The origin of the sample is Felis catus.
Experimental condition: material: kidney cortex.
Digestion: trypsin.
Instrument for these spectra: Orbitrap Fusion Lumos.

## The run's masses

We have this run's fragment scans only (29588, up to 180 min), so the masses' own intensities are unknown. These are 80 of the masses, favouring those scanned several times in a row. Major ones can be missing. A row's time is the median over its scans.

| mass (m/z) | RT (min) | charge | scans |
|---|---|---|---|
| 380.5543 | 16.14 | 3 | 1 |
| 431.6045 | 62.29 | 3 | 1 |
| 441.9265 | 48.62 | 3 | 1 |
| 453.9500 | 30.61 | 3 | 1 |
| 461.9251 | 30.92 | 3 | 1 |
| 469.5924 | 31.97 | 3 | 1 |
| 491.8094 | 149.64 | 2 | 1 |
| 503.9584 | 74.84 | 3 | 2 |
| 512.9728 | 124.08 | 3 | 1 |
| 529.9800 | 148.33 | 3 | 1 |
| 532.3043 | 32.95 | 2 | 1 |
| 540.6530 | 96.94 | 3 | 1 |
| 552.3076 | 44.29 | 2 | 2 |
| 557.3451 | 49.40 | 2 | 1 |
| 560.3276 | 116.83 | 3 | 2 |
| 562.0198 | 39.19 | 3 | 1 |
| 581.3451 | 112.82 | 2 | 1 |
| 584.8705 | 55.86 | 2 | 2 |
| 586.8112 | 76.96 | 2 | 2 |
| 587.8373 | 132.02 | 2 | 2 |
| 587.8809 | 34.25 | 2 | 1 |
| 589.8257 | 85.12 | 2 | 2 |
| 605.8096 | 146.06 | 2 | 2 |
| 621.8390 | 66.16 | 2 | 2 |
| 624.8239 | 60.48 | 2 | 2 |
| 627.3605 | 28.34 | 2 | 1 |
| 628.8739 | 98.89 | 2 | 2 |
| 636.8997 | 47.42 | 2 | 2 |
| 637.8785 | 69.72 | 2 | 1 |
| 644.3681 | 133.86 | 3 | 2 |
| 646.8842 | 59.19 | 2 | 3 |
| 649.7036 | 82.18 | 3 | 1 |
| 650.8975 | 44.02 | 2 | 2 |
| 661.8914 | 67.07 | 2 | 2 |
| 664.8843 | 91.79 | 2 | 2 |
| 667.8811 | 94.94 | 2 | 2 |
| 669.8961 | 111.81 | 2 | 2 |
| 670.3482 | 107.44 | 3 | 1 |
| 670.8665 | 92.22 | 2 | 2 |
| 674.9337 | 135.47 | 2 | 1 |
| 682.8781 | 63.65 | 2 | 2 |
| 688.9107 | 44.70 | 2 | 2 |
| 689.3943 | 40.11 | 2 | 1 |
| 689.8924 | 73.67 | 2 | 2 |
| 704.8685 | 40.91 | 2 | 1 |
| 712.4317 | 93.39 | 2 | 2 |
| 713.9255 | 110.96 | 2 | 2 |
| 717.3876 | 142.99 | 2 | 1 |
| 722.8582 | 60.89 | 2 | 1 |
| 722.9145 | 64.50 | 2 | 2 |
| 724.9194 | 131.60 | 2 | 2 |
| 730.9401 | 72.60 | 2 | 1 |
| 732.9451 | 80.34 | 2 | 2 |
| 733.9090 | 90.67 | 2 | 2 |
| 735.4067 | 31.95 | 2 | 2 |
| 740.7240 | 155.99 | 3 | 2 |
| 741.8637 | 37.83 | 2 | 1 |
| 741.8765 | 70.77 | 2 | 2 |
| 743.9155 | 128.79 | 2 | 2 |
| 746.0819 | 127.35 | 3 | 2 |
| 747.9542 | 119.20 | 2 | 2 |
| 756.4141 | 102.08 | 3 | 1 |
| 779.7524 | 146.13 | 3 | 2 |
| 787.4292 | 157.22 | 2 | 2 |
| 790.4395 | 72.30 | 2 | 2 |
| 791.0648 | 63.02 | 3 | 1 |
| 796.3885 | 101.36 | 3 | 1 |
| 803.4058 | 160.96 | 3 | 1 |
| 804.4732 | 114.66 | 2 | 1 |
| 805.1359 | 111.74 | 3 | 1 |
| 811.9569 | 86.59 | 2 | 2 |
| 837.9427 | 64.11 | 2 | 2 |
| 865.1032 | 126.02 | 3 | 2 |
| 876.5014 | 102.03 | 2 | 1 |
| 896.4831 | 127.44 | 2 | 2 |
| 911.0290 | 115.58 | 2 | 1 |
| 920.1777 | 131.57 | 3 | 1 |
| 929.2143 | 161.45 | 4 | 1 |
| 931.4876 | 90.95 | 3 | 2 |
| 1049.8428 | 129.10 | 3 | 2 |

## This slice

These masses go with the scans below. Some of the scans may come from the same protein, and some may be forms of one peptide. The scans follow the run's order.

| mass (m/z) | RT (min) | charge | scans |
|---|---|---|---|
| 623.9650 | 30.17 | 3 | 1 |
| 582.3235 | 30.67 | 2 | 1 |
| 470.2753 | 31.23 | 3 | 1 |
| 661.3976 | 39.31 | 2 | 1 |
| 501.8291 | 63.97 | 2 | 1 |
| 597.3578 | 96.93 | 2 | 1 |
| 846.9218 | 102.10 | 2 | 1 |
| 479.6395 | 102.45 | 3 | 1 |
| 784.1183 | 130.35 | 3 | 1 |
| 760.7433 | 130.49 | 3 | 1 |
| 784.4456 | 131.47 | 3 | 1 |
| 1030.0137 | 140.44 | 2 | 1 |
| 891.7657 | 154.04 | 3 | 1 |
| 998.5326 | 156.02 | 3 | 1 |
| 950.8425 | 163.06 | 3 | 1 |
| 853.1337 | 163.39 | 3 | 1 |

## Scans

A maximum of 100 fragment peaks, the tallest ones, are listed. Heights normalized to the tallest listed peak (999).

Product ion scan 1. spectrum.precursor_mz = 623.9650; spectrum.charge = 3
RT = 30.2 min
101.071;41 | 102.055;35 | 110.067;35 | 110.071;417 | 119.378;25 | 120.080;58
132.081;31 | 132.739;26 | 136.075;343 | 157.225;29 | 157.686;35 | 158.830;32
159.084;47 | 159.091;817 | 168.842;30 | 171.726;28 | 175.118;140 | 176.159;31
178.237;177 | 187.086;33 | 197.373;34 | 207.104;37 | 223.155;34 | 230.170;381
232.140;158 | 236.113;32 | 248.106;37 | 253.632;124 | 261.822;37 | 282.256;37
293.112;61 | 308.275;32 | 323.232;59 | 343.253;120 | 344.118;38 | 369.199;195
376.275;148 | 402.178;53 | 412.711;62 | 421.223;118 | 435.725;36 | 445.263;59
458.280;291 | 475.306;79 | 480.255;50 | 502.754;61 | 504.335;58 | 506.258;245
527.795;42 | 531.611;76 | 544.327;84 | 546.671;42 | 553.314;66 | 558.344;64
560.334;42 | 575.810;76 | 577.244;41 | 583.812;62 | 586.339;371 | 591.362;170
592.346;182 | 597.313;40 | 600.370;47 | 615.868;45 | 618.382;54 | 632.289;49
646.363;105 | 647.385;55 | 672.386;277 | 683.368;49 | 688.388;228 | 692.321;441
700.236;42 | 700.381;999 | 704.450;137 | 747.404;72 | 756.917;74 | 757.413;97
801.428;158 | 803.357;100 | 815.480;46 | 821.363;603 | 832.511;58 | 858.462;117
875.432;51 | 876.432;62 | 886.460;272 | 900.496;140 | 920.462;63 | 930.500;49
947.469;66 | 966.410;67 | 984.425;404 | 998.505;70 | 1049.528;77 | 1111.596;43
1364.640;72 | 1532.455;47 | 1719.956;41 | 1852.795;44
Matched peaks: y_1 at 175.12; y_2 at 232.14; y_3 at 369.20; y_4 at 506.26; y_4(2+) at 253.63; y_6 at 692.32; y_7 at 821.36; y_8 at 984.43; b_1 at 343.25; b_2 at 458.28; b_3 at 586.34; b_4 at 700.38; b_5 at 886.46; b_6 at 1049.53; b_9 at 1364.64; y_7-18 at 803.36; y_7-18(2+) at 402.18; y_8-18 at 966.41; y_9-17(2+) at 577.24; a_3 at 558.34; a_4 at 672.39; a_5 at 858.46; YE internal at 293.11; imm Q at 101.07; imm E at 102.06; imm H at 110.07; imm Y at 136.08; imm W at 159.09; intact tag at 230.17
Putative peptide: [TMT6plex]-IDQNWYEGEHHGR
Chance of being right: 99%
From: Sorbin and SH3 domain containing 2 (SORBS2, A0ABI7X4B2)

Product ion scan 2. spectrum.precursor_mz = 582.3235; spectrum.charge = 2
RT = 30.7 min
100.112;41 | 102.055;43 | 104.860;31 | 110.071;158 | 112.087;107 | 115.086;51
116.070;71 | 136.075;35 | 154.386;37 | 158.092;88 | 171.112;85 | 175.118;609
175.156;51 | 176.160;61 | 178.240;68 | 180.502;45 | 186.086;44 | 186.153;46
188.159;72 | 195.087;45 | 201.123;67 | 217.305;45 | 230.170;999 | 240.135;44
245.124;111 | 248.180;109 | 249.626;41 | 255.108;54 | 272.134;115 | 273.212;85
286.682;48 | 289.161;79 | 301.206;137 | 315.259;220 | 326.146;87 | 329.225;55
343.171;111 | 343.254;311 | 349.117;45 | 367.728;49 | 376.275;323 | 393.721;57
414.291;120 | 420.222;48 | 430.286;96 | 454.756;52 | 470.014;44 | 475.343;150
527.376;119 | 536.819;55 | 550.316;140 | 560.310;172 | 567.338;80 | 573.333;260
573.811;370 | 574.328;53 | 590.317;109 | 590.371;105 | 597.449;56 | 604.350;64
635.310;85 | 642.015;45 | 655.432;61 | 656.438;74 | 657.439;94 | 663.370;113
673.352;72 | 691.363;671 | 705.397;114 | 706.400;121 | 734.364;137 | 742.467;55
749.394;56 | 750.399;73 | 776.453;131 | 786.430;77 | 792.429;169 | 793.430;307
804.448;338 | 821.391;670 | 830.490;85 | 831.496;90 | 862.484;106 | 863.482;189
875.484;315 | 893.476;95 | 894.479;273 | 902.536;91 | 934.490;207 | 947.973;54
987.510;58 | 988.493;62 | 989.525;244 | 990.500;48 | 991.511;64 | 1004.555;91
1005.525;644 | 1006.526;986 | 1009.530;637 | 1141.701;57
Matched peaks: y_1 at 175.12; y_2 at 289.16; y_5 at 574.33; y_6 at 734.36; y_7 at 821.39; b_1 at 343.25; b_2 at 430.29; b_3 at 590.32; b_4 at 691.36; b_5 at 804.45; b_6 at 875.48; b_7 at 989.53; y_1-17 at 158.09; y_2-17 at 272.13; y_3-17 at 343.17; b_4-18 at 673.35; b_5-18 at 786.43; a_1 at 315.26; a_4 at 663.37; a_5 at 776.45; p-17(2+) at 573.81; SC[Carbamidomethyl]T internal at 349.12; imm R-17 at 112.09; intact tag at 230.17
Putative peptide: [TMT6plex]-ISC[Carbamidomethyl]TIANR
Chance of being right: 99%
From: Fibronectin (FN1, A0ABI7ZSN8)

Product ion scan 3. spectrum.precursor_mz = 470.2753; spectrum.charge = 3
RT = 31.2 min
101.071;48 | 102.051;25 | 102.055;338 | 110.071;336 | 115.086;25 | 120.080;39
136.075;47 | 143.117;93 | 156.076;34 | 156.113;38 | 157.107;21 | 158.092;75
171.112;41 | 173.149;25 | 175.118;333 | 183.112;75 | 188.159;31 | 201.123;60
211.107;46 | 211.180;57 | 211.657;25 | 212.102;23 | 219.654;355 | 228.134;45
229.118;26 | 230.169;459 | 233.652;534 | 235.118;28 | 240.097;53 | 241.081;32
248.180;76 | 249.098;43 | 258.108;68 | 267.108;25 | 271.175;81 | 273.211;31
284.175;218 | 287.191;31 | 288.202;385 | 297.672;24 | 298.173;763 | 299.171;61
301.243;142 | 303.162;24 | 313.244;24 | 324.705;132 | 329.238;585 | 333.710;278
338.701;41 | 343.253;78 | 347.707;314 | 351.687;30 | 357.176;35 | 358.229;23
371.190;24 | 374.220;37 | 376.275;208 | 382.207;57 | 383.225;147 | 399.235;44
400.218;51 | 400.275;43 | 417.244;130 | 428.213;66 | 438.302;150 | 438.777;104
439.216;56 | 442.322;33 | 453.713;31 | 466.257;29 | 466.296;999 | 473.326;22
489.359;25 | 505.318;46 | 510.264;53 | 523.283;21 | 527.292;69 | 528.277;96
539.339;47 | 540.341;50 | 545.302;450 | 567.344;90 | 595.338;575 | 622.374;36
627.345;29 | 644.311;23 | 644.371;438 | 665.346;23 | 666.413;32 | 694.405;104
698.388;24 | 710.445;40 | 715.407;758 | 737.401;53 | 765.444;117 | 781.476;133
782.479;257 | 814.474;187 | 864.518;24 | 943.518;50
Matched peaks: y_1 at 175.12; y_2 at 288.20; y_3 at 417.24; y_4 at 545.30; y_5 at 644.37; y_6 at 715.41; y_7 at 814.47; y_8 at 943.52; b_1 at 329.24; b_2 at 466.30; b_2(2+) at 233.65; b_3 at 595.34; b_3(2+) at 298.17; b_4 at 694.41; b_4(2+) at 347.71; b_5 at 765.44; b_5(2+) at 383.23; b_6 at 864.52; y_1-18 at 157.11; y_1-17 at 158.09; y_2-17 at 271.18; y_3-18 at 399.24; y_3-17 at 400.22; y_4-18 at 527.29; y_4-17 at 528.28; y_5-17 at 627.35; y_6-17 at 698.39; b_4-18(2+) at 338.70; b_5-18(2+) at 374.22; a_1 at 301.24; a_2 at 438.30; a_3 at 567.34; a_4 at 666.41; VA-28 internal at 143.12; VA internal at 171.11; EV-28 internal at 201.12; EV-18 internal at 211.11; VQ internal at 228.13; EV internal at 229.12; QE-18 internal at 240.10; HE-18 internal at 249.10; QE internal at 258.11; HE internal at 267.11; AVQ internal at 299.17; VQE internal at 357.18; QEL internal at 371.19; AVQE internal at 428.21; imm Q at 101.07; imm E at 102.06; imm H at 110.07; intact tag at 230.17
Putative peptide: [TMT6plex]-VHEVAVQELR
Chance of being right: 99%
From: Myosin heavy chain 14 (MYH14, A0ABI8A7B1)

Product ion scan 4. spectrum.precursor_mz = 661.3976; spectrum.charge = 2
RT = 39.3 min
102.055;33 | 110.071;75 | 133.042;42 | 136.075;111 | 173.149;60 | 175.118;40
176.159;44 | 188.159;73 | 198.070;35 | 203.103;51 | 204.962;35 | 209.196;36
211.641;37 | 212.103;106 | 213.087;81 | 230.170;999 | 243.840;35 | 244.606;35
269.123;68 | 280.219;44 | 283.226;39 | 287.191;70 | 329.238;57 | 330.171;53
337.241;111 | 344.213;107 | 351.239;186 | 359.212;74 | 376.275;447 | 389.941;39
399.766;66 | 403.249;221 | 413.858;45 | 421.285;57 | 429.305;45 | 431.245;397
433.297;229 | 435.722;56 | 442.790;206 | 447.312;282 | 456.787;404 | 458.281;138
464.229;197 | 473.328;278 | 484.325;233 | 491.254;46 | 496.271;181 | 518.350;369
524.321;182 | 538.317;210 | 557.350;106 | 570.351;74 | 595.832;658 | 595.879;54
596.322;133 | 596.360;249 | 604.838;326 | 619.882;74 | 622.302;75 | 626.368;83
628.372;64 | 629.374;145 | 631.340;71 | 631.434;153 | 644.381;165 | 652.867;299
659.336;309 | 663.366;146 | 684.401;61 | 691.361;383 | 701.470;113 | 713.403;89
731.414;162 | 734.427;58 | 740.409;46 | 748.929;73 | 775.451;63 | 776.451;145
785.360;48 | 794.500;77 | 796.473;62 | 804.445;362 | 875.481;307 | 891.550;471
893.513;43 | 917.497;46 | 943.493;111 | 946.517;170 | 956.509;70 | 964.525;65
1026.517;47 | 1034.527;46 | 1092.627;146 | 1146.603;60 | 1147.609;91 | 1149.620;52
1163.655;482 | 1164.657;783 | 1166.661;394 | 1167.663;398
Matched peaks: y_1 at 376.28; y_2 at 447.31; y_3 at 518.35; y_4 at 631.43; y_5 at 794.50; y_6 at 891.55; b_1 at 287.19; b_2 at 344.21; b_3 at 431.25; b_5 at 691.36; b_6 at 804.45; b_7 at 875.48; b_8 at 946.52; y_2-18 at 429.31; a_3 at 403.25; a_5 at 663.37; a_6 at 776.45; imm Y at 136.08; intact tag at 230.17
Putative peptide: [TMT6plex]-GGSPYIAAK[TMT6plex]
Chance of being right: 99%
From: Mitochondrial import inner membrane translocase subunit TIM14 (DNAJC19, A0ABI7YCQ6)

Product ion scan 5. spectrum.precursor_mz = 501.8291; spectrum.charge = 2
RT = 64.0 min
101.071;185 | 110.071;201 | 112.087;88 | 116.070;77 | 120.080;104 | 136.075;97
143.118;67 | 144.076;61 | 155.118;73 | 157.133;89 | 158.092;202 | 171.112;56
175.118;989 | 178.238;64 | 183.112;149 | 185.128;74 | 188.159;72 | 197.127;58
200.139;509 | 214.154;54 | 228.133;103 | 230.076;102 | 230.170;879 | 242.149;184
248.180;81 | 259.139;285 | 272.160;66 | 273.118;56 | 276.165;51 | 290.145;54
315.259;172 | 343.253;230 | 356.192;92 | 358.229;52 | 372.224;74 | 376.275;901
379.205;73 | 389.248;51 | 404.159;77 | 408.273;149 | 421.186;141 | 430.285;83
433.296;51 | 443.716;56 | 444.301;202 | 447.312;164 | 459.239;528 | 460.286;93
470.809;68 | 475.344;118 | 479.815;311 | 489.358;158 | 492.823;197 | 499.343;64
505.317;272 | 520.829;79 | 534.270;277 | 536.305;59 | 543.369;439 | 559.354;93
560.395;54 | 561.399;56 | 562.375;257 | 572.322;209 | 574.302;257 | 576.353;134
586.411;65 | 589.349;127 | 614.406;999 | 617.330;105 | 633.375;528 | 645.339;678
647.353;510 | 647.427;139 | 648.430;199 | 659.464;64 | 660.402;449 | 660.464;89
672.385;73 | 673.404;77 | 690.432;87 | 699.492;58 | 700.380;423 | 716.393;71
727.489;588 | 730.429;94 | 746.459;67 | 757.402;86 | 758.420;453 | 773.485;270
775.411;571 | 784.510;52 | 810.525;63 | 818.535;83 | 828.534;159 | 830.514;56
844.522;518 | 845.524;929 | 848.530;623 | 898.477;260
Matched peaks: y_1 at 175.12; y_2 at 276.17; y_3 at 389.25; y_4 at 460.29; y_5 at 559.35; y_6 at 660.40; b_1 at 343.25; b_2 at 444.30; b_3 at 543.37; b_4 at 614.41; b_5 at 727.49; b_6 at 828.53; y_1-17 at 158.09; y_2-17 at 259.14; y_3-17 at 372.22; b_6-18 at 810.53; a_1 at 315.26; a_4 at 586.41; a_5 at 699.49; p-18(2+) at 492.82; TVA internal at 272.16; imm R-17 at 112.09; intact tag at 230.17
Putative peptide: [TMT6plex]-LTVALTR
Chance of being right: 85%
From: Fibronectin (FN1, A0ABI7ZSN8)

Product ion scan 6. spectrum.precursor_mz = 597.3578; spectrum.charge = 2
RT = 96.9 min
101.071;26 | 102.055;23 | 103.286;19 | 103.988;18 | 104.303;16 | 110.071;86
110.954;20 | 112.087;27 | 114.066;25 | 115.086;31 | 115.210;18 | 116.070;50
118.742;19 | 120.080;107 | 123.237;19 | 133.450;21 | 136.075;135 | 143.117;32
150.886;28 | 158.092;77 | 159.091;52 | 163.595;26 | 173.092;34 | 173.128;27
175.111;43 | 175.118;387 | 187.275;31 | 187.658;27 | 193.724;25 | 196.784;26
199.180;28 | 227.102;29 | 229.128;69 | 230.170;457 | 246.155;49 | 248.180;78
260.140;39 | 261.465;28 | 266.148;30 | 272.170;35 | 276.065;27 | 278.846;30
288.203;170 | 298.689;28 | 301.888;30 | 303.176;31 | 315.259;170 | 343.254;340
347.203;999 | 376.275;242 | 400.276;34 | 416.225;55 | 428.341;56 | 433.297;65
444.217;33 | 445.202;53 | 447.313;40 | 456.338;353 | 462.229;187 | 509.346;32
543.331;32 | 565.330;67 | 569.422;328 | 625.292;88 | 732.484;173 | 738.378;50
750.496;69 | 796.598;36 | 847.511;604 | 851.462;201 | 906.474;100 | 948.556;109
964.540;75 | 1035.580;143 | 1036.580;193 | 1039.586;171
Matched peaks: y_1 at 175.12; y_2 at 246.16; y_3 at 347.20; y_4 at 462.23; y_5 at 625.29; y_6 at 738.38; y_7 at 851.46; b_1 at 343.25; b_2 at 456.34; b_3 at 569.42; b_4 at 732.48; b_5 at 847.51; b_6 at 948.56; y_1-17 at 158.09; y_2-17 at 229.13; y_4-18 at 444.22; y_4-17 at 445.20; a_1 at 315.26; a_2 at 428.34; TA internal at 173.09; imm R-17 at 112.09; imm Y at 136.08; intact tag at 230.17
Putative peptide: [TMT6plex]-LLIYN[Deamidated]TAR
Chance of being right: 99%
From: Short/branched chain specific acyl-CoA dehydrogenase, mitochondrial (ACADSB, A0ABI7X857)

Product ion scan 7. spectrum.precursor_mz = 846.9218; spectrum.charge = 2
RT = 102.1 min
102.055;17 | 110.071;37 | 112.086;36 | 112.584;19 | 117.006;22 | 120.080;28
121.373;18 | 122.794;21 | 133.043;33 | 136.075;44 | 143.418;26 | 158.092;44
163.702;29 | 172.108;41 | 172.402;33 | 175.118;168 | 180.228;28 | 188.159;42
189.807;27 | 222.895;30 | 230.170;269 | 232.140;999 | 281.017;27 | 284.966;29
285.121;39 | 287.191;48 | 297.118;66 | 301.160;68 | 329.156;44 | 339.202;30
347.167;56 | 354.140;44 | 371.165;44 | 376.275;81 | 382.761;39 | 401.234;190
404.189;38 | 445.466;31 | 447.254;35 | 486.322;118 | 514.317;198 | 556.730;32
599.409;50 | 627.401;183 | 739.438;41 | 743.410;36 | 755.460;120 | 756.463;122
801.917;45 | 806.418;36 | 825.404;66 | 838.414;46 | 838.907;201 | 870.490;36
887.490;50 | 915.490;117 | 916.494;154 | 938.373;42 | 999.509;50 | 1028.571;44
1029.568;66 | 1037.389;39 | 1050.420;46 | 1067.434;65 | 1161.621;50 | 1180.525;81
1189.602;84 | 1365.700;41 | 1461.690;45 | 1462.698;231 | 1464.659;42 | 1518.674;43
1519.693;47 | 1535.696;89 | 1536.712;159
Matched peaks: y_1 at 175.12; y_2 at 232.14; y_3 at 347.17; y_4 at 404.19; y_8 at 938.37; b_1 at 287.19; b_2 at 401.23; b_3 at 514.32; b_4 at 627.40; b_5 at 755.46; b_6 at 915.49; b_7 at 1028.57; b_11 at 1461.69; y_1-17 at 158.09; y_3-18 at 329.16; a_3 at 486.32; a_4 at 599.41; a_6 at 887.49; p-17(2+) at 838.41; imm R-17 at 112.09; imm C(cam) at 133.04; intact tag at 230.17
Putative peptide: [TMT6plex]-GNLLQC[Carbamidomethyl]IC[Carbamidomethyl]TGN[Deamidated]GR
Chance of being right: 99%
From: Fibronectin (FN1, A0ABI7ZSN8)

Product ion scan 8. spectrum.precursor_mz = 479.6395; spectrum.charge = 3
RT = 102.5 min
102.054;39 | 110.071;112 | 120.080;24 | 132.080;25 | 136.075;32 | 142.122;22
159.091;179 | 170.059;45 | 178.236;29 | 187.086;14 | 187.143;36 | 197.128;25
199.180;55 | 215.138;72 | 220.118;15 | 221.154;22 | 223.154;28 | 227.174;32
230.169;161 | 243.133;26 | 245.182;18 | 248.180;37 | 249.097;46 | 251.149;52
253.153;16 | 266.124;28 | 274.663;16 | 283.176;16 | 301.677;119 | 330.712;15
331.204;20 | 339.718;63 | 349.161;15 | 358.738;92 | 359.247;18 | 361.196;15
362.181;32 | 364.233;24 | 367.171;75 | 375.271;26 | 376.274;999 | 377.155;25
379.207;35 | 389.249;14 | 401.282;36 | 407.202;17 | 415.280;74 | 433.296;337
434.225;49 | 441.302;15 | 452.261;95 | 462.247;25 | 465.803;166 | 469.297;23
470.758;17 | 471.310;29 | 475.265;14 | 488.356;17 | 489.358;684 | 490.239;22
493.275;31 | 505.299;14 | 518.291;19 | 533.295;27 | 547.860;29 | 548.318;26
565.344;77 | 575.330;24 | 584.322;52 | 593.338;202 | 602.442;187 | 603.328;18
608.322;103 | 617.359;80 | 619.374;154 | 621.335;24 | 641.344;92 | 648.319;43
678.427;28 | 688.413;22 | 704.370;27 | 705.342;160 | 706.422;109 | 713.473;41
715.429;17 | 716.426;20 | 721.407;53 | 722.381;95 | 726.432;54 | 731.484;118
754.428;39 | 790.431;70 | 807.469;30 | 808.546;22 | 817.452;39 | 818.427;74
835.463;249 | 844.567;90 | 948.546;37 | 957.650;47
Matched peaks: y_1 at 376.27; y_2 at 489.36; y_2(2+) at 245.18; y_3 at 602.44; y_4 at 731.48; y_5 at 844.57; y_6 at 957.65; y_7(2+) at 547.86; b_2 at 215.14; b_5 at 593.34; b_6 at 706.42; b_7 at 835.46; b_8 at 948.55; y_1-17 at 359.25; y_4-18 at 713.47; b_2-18 at 197.13; b_4-18 at 462.25; b_5-18 at 575.33; b_6-18 at 688.41; b_7-18 at 817.45; a_2 at 187.14; a_5 at 565.34; a_6 at 678.43; a_7 at 807.47; LL-28 internal at 199.18; HL-28 internal at 223.15; LL internal at 227.17; LE internal at 243.13; HL internal at 251.15; QH internal at 266.12; TQH-18 internal at 349.16; HLL internal at 364.23; TQH internal at 367.17; QHL internal at 379.21; LLEL internal at 469.30; HLLE internal at 493.28; imm E at 102.05; imm H at 110.07; intact tag at 230.17
Putative peptide: LTQHLLELLK[TMT6plex]
Chance of being right: 99%
From: Thioesterase domain-containing protein (ACOT13, A0ABI7ZDU6)

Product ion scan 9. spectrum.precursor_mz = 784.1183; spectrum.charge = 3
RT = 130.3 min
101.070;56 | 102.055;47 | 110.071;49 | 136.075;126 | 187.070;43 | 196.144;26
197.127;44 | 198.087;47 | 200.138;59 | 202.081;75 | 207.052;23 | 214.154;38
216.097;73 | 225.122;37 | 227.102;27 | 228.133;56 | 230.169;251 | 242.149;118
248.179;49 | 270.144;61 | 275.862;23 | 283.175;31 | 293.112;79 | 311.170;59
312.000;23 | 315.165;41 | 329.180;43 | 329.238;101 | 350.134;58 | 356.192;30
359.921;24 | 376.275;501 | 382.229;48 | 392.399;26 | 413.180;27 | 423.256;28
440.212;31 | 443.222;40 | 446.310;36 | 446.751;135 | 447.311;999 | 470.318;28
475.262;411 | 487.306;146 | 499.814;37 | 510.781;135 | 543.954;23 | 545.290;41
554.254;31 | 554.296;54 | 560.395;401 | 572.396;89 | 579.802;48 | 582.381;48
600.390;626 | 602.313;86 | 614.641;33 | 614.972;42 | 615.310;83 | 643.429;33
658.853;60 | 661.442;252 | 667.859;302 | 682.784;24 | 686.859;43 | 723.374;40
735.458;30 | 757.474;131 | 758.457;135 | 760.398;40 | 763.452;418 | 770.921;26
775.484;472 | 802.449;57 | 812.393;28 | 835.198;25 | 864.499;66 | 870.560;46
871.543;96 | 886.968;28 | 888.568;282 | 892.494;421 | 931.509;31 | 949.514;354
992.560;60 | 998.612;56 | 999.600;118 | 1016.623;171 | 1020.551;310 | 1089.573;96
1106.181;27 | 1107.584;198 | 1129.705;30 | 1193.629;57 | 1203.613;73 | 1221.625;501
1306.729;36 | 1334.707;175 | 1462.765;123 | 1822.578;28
Matched peaks: y_1 at 376.28; y_2 at 447.31; y_3 at 560.40; y_4 at 661.44; y_5 at 775.48; y_6 at 888.57; y_7 at 1016.62; y_8 at 1129.71; b_1 at 329.24; b_3 at 487.31; b_4 at 600.39; b_5 at 763.45; b_6 at 892.49; b_7 at 949.51; b_8 at 1020.55; b_9 at 1107.58; b_10 at 1221.63; b_11 at 1334.71; b_12 at 1462.77; y_4-18 at 643.43; y_5-18 at 757.47; y_5-17 at 758.46; y_6-18 at 870.56; y_6-17 at 871.54; y_7-18 at 998.61; y_7-17 at 999.60; y_7-18(2+) at 499.81; b_4-18 at 582.38; b_7-18 at 931.51; b_9-18 at 1089.57; b_10-18 at 1203.61; a_4 at 572.40; a_5 at 735.46; a_6 at 864.50; a_8 at 992.56; a_10 at 1193.63; EG internal at 187.07; NT-18 internal at 198.09; NI-28 internal at 200.14; SN internal at 202.08; IQ-28 internal at 214.15; NT internal at 216.10; NI internal at 228.13; IQ internal at 242.15; YE internal at 293.11; LNT-18 internal at 311.17; SNI internal at 315.17; LNT internal at 329.18; YEG internal at 350.13; NIQ internal at 356.19; SNIQ internal at 443.22; imm Q at 101.07; imm E at 102.06; imm Y at 136.08; intact tag at 230.17
Putative peptide: [TMT6plex]-VGTIYEGASNIQLNTIAK[TMT6plex]
Chance of being right: 99%
From: Short/branched chain specific acyl-CoA dehydrogenase, mitochondrial (ACADSB, A0ABI7X857)

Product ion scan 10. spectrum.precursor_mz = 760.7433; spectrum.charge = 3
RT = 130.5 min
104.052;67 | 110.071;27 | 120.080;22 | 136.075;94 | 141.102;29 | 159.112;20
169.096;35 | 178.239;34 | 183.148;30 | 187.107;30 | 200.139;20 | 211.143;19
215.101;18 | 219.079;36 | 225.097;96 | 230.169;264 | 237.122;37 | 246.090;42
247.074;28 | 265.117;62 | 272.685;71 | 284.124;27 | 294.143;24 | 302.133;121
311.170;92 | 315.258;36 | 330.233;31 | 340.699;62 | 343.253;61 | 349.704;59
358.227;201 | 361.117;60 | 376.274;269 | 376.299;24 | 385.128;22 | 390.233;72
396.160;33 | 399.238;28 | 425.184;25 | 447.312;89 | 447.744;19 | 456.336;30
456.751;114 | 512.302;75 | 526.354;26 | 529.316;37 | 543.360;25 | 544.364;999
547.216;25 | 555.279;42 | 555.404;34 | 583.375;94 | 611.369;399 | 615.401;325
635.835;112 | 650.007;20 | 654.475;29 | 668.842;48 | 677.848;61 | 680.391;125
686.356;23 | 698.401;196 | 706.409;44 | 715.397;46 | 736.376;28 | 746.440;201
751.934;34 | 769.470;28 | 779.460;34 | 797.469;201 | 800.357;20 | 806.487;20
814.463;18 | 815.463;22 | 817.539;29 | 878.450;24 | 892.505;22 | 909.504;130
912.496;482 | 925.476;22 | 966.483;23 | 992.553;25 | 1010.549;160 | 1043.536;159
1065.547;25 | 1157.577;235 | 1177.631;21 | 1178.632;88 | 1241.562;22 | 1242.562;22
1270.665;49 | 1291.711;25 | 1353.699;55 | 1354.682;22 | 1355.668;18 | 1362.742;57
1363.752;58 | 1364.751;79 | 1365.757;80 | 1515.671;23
Matched peaks: y_1 at 376.27; y_2 at 447.31; y_3 at 544.36; y_3(2+) at 272.69; y_4 at 615.40; y_5 at 746.44; y_6 at 909.50; y_7 at 1010.55; b_2 at 358.23; b_4 at 512.30; b_5 at 611.37; b_6 at 698.40; b_7 at 797.47; b_8 at 912.50; b_9 at 1043.54; b_10 at 1157.58; b_11 at 1270.67; y_3-18 at 526.35; b_6-18 at 680.39; b_7-18 at 779.46; b_12-18 at 1353.70; b_12-17 at 1354.68; a_2 at 330.23; a_5 at 583.38; a_7 at 769.47; AP-28 internal at 141.10; VS-28 internal at 159.11; AP internal at 169.10; VS internal at 187.11; VD internal at 215.10; DM-28 internal at 219.08; TY-28 internal at 237.12; MN internal at 246.09; DM internal at 247.07; TY internal at 265.12; SVD-18 internal at 284.12; SVD internal at 302.13; DMN internal at 361.12; TYM internal at 396.16; PGVSVD internal at 555.28; imm M at 104.05; imm Y at 136.08; intact tag at 230.17
Putative peptide: [TMT6plex]-GAPGVSVDMNITYMAPAK[TMT6plex]
Chance of being right: 99%
From: Thioesterase domain-containing protein (ACOT13, A0ABI7ZDU6)

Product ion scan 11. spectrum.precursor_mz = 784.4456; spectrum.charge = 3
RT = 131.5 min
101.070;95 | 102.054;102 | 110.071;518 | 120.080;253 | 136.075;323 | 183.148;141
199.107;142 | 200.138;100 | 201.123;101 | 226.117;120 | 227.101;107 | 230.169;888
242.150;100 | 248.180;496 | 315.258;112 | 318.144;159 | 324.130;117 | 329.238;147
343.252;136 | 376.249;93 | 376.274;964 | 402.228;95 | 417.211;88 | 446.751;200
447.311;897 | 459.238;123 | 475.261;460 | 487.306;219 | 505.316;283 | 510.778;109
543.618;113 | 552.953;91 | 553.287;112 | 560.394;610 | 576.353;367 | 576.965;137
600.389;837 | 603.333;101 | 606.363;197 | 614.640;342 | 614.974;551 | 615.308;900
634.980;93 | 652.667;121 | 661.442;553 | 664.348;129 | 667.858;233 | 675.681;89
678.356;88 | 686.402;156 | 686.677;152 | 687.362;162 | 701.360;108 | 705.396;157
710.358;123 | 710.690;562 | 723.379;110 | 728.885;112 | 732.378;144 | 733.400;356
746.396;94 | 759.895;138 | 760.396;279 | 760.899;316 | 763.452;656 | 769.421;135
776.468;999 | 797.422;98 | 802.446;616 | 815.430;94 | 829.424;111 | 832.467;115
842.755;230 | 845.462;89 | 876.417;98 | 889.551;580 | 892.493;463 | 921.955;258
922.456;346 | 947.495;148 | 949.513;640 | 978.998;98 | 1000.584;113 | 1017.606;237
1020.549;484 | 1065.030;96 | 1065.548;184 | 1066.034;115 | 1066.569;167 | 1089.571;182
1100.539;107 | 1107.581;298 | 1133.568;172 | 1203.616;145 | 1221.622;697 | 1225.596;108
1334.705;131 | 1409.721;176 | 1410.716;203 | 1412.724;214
Relative to scan 9, the neutral mass is about 0.98 Da heavier. The peaks in common include scan 9's b_8, b_9, b_10, b_11, y_1, y_2, y_3 and y_4. Shifted by that mass: scan 9's y_5 to 776.47, y_6 to 889.55, y_7 to 1017.61.
Matched peaks: y_1 at 376.27; y_2 at 447.31; y_3 at 560.39; y_4 at 661.44; y_5 at 776.47; y_6 at 889.55; y_7 at 1017.61; b_1 at 329.24; b_3 at 487.31; b_4 at 600.39; b_5 at 763.45; b_6 at 892.49; b_7 at 949.51; b_8 at 1020.55; b_9 at 1107.58; b_10 at 1221.62; b_11 at 1334.71; y_7-17 at 1000.58; b_9-18 at 1089.57; b_10-18 at 1203.62; imm Q at 101.07; imm E at 102.05; imm Y at 136.08; intact tag at 230.17
Putative peptide: [TMT6plex]-VGTIYEGASNIQLN[Deamidated]TIAK[TMT6plex]
Chance of being right: 99%
From: Short/branched chain specific acyl-CoA dehydrogenase, mitochondrial (ACADSB, A0ABI7X857)

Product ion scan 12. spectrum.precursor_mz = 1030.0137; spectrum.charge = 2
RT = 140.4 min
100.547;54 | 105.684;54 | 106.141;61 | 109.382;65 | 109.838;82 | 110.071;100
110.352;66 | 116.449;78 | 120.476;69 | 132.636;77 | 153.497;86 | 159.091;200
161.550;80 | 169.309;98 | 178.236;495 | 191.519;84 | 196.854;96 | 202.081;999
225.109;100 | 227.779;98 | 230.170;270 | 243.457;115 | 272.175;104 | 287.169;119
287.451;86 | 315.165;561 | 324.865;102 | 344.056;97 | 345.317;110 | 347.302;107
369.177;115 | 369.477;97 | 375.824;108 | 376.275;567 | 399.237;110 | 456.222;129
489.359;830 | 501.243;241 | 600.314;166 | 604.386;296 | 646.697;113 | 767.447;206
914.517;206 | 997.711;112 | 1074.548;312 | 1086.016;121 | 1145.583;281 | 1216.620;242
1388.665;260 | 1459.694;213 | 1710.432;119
Matched peaks: y_1 at 376.28; y_2 at 489.36; y_3 at 604.39; y_4 at 767.45; y_5 at 914.52; y_6 at 1074.55; y_7 at 1145.58; y_8 at 1216.62; y_10 at 1388.67; y_11 at 1459.69; b_2 at 202.08; b_3 at 315.17; b_4 at 501.24; b_5 at 600.31; a_3 at 287.17; IWV internal at 399.24; imm W at 159.09; intact tag at 230.17
Putative peptide: SNIWVAGDAAC[Carbamidomethyl]FYDIK[TMT6plex]
Chance of being right: 99%
From: Apoptosis inducing factor mitochondria associated 1 (AIFM1, A0ABI7W2A8)

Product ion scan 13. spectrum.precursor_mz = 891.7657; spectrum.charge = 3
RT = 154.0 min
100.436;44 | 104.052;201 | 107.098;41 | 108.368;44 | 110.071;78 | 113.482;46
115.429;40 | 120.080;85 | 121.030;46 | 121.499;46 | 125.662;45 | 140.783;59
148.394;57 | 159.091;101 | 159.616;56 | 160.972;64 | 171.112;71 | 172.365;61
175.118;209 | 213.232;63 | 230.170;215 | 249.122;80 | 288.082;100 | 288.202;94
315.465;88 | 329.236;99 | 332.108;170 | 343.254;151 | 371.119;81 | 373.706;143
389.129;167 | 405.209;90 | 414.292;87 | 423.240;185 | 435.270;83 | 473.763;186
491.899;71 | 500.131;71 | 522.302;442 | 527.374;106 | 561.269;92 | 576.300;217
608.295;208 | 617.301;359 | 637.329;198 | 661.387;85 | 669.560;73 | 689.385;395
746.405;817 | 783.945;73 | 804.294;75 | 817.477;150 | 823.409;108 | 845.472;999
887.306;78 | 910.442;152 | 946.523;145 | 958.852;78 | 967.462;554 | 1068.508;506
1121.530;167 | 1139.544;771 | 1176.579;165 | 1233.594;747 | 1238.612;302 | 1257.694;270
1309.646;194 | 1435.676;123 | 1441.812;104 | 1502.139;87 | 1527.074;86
Matched peaks: y_1 at 175.12; y_2 at 288.20; y_3 at 435.27; y_4 at 522.30; y_5 at 637.33; y_6 at 823.41; y_7 at 910.44; y_8 at 967.46; y_9 at 1068.51; y_10 at 1139.54; y_11 at 1238.61; y_12 at 1309.65; b_1 at 329.24; b_3 at 576.30; b_4 at 689.39; b_5 at 746.41; b_6 at 845.47; b_7 at 946.52; b_9 at 1176.58; b_10 at 1233.59; b_12 at 1435.68; y_10-18 at 1121.53; y_10-18(2+) at 561.27; a_4 at 661.39; a_6 at 817.48; LG internal at 171.11; DDG internal at 288.08; TDD internal at 332.11; TDDG internal at 389.13; imm M at 104.05; imm F at 120.08; imm W at 159.09; intact tag at 230.17
Putative peptide: [TMT6plex]-VSC[Carbamidomethyl]LGVTDDGMAVATGSWDSFLR
Chance of being right: 99%
From: G protein subunit beta 4 (GNB4, A0ABI7Z5G8)

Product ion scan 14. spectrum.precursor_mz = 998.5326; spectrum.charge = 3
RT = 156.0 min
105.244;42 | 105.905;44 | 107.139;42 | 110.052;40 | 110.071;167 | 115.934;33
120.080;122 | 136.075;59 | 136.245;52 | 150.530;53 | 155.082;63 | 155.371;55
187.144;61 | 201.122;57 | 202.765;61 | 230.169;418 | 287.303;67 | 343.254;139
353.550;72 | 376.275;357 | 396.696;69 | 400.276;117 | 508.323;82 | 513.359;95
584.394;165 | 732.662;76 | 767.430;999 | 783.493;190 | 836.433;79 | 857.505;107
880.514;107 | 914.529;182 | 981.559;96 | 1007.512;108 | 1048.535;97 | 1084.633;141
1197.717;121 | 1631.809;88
Matched peaks: y_1 at 376.28; y_4 at 767.43; y_5 at 880.51; y_6 at 981.56; b_1 at 343.25; b_2 at 400.28; b_3 at 513.36; b_4 at 584.39; b_6 at 783.49; b_7 at 914.53; b_9 at 1084.63; b_10 at 1197.72; b_18-18(2+) at 1048.54; imm H at 110.07; imm F at 120.08; imm Y at 136.08; intact tag at 230.17
Putative peptide: [TMT6plex]-IGIAAQMLGLAQGC[Carbamidomethyl]FDHTIPYMK[TMT6plex]
Chance of being right: 99%
From: Short/branched chain specific acyl-CoA dehydrogenase, mitochondrial (ACADSB, A0ABI7X857)

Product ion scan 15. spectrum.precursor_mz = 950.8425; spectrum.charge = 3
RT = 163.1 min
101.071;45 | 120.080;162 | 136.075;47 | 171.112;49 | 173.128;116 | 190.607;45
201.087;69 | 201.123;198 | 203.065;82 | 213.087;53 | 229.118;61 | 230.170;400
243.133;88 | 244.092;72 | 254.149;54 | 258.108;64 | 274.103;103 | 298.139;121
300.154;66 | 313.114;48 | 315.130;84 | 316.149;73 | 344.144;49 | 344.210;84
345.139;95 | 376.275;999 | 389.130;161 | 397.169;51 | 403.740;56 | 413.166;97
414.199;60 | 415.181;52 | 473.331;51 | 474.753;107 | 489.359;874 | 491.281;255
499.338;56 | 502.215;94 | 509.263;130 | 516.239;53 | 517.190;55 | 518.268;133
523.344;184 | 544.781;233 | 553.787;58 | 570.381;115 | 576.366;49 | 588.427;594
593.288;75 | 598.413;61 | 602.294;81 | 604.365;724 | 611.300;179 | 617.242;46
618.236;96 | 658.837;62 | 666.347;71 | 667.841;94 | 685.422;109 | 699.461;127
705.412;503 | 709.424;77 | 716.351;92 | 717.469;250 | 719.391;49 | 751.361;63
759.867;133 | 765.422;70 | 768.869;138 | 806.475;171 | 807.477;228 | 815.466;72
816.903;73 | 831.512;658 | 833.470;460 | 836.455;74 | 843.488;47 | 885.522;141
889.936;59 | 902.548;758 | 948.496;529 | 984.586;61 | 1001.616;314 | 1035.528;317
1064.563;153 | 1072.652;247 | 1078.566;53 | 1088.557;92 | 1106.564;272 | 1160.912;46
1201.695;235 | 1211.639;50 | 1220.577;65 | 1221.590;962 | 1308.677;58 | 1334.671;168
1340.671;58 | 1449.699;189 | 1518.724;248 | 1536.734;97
Matched peaks: y_1 at 376.28; y_2 at 489.36; y_3 at 588.43; y_4 at 717.47; y_5 at 831.51; y_6 at 902.55; y_7 at 1001.62; y_8 at 1072.65; y_9 at 1201.70; y_13(2+) at 815.47; b_1 at 344.21; b_2 at 491.28; b_3 at 604.37; b_4 at 705.41; b_5 at 833.47; b_6 at 948.50; b_7 at 1035.53; b_8 at 1106.56; b_9 at 1221.59; b_10 at 1334.67; b_11 at 1449.70; b_12 at 1536.73; y_4-18 at 699.46; y_6-17 at 885.52; y_7-17 at 984.59; b_8-18 at 1088.56; b_12-18 at 1518.72; a_3 at 576.37; a_8 at 1078.57; AV internal at 171.11; SI-28 internal at 173.13; EA internal at 201.09; SI internal at 201.12; DS internal at 203.07; DL internal at 229.12; IE internal at 243.13; QD internal at 244.09; DSA internal at 274.10; LDS-18 internal at 298.14; ADL internal at 300.15; ANE internal at 315.13; LDS internal at 316.15; DLD internal at 344.14; TQD internal at 345.14; DSAD internal at 389.13; VANE internal at 414.20; ADLD internal at 415.18; imm Q at 101.07; imm F at 120.08; intact tag at 230.17
Putative peptide: [TMT6plex]-NFLTQDSADLDSIEAVANEVLK[TMT6plex]
Chance of being right: 99%
From: Laminin subunit beta 1 (LAMB1, A0ABI7X5Y1)

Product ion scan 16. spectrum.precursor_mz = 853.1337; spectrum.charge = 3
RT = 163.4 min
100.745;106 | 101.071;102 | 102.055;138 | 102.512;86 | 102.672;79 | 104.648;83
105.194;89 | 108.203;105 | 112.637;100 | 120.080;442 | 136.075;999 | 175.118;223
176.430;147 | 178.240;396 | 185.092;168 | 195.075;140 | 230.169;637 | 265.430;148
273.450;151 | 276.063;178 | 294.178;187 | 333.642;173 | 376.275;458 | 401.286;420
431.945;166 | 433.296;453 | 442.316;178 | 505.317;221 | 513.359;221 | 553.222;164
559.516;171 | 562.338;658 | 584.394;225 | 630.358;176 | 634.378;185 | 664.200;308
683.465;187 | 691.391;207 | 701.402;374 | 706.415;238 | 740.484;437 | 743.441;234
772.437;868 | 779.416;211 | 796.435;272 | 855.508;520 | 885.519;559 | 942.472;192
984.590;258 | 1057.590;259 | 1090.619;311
Matched peaks: y_1 at 175.12; y_3 at 401.29; y_5 at 630.36; y_6 at 743.44; y_9 at 1057.59; b_5 at 701.40; b_6 at 772.44; b_7 at 885.52; b_8 at 984.59; imm Q at 101.07; intact tag at 230.17
Putative peptide: [TMT6plex]-VDASVALVC[Carbamidomethyl]DLQNTVINN[Deamidated]LIR
Chance of being right: 85%
From: Short/branched chain specific acyl-CoA dehydrogenase, mitochondrial (ACADSB, A0ABI7X857)

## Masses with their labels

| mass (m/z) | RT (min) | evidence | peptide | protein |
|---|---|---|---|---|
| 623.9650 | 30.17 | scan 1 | [TMT6plex]-IDQNWYEGEHHGR | SORBS2 |
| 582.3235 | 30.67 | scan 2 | [TMT6plex]-ISC[Carbamidomethyl]TIANR | FN1 |
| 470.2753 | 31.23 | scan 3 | [TMT6plex]-VHEVAVQELR | MYH14 |
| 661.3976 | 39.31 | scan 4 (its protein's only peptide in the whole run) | [TMT6plex]-GGSPYIAAK[TMT6plex] | DNAJC19 (rests on one peptide) |
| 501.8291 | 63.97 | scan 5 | [TMT6plex]-LTVALTR | FN1 |
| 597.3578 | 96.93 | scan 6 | [TMT6plex]-LLIYN[Deamidated]TAR | ACADSB |
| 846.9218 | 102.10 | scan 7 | [TMT6plex]-GNLLQC[Carbamidomethyl]IC[Carbamidomethyl]TGN[Deamidated]GR | FN1 |
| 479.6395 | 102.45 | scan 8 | LTQHLLELLK[TMT6plex] | ACOT13 |
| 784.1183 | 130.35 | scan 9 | [TMT6plex]-VGTIYEGASNIQLNTIAK[TMT6plex] | ACADSB |
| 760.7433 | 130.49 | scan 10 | [TMT6plex]-GAPGVSVDMNITYMAPAK[TMT6plex] | ACOT13 |
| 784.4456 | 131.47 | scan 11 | [TMT6plex]-VGTIYEGASNIQLN[Deamidated]TIAK[TMT6plex] | ACADSB |
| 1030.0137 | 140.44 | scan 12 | SNIWVAGDAAC[Carbamidomethyl]FYDIK[TMT6plex] | AIFM1 |
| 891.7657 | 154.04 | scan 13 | [TMT6plex]-VSC[Carbamidomethyl]LGVTDDGMAVATGSWDSFLR | GNB4 |
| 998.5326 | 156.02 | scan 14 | [TMT6plex]-IGIAAQMLGLAQGC[Carbamidomethyl]FDHTIPYMK[TMT6plex] | ACADSB |
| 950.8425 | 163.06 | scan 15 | [TMT6plex]-NFLTQDSADLDSIEAVANEVLK[TMT6plex] | LAMB1 |
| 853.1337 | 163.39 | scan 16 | [TMT6plex]-VDASVALVC[Carbamidomethyl]DLQNTVINN[Deamidated]LIR | ACADSB |

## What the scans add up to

- Scans 2, 5 and 7: 3 peptides of Fibronectin (FN1, A0ABI7ZSN8). These scans cover residues 133-140, 253-265 and 1029-1035 of its 2384 residues.
- Scans 6, 9, 11, 14 and 16: 4 peptides of Short/branched chain specific acyl-CoA dehydrogenase, mitochondrial (ACADSB, A0ABI7X857). These scans cover residues 167-187, 331-353, 384-391 and 445-462 of its 468 residues.
- Scans 8 and 10: 2 peptides of Thioesterase domain-containing protein (ACOT13, A0ABI7ZDU6). These scans cover residues 4-13 and 78-95 of its 145 residues.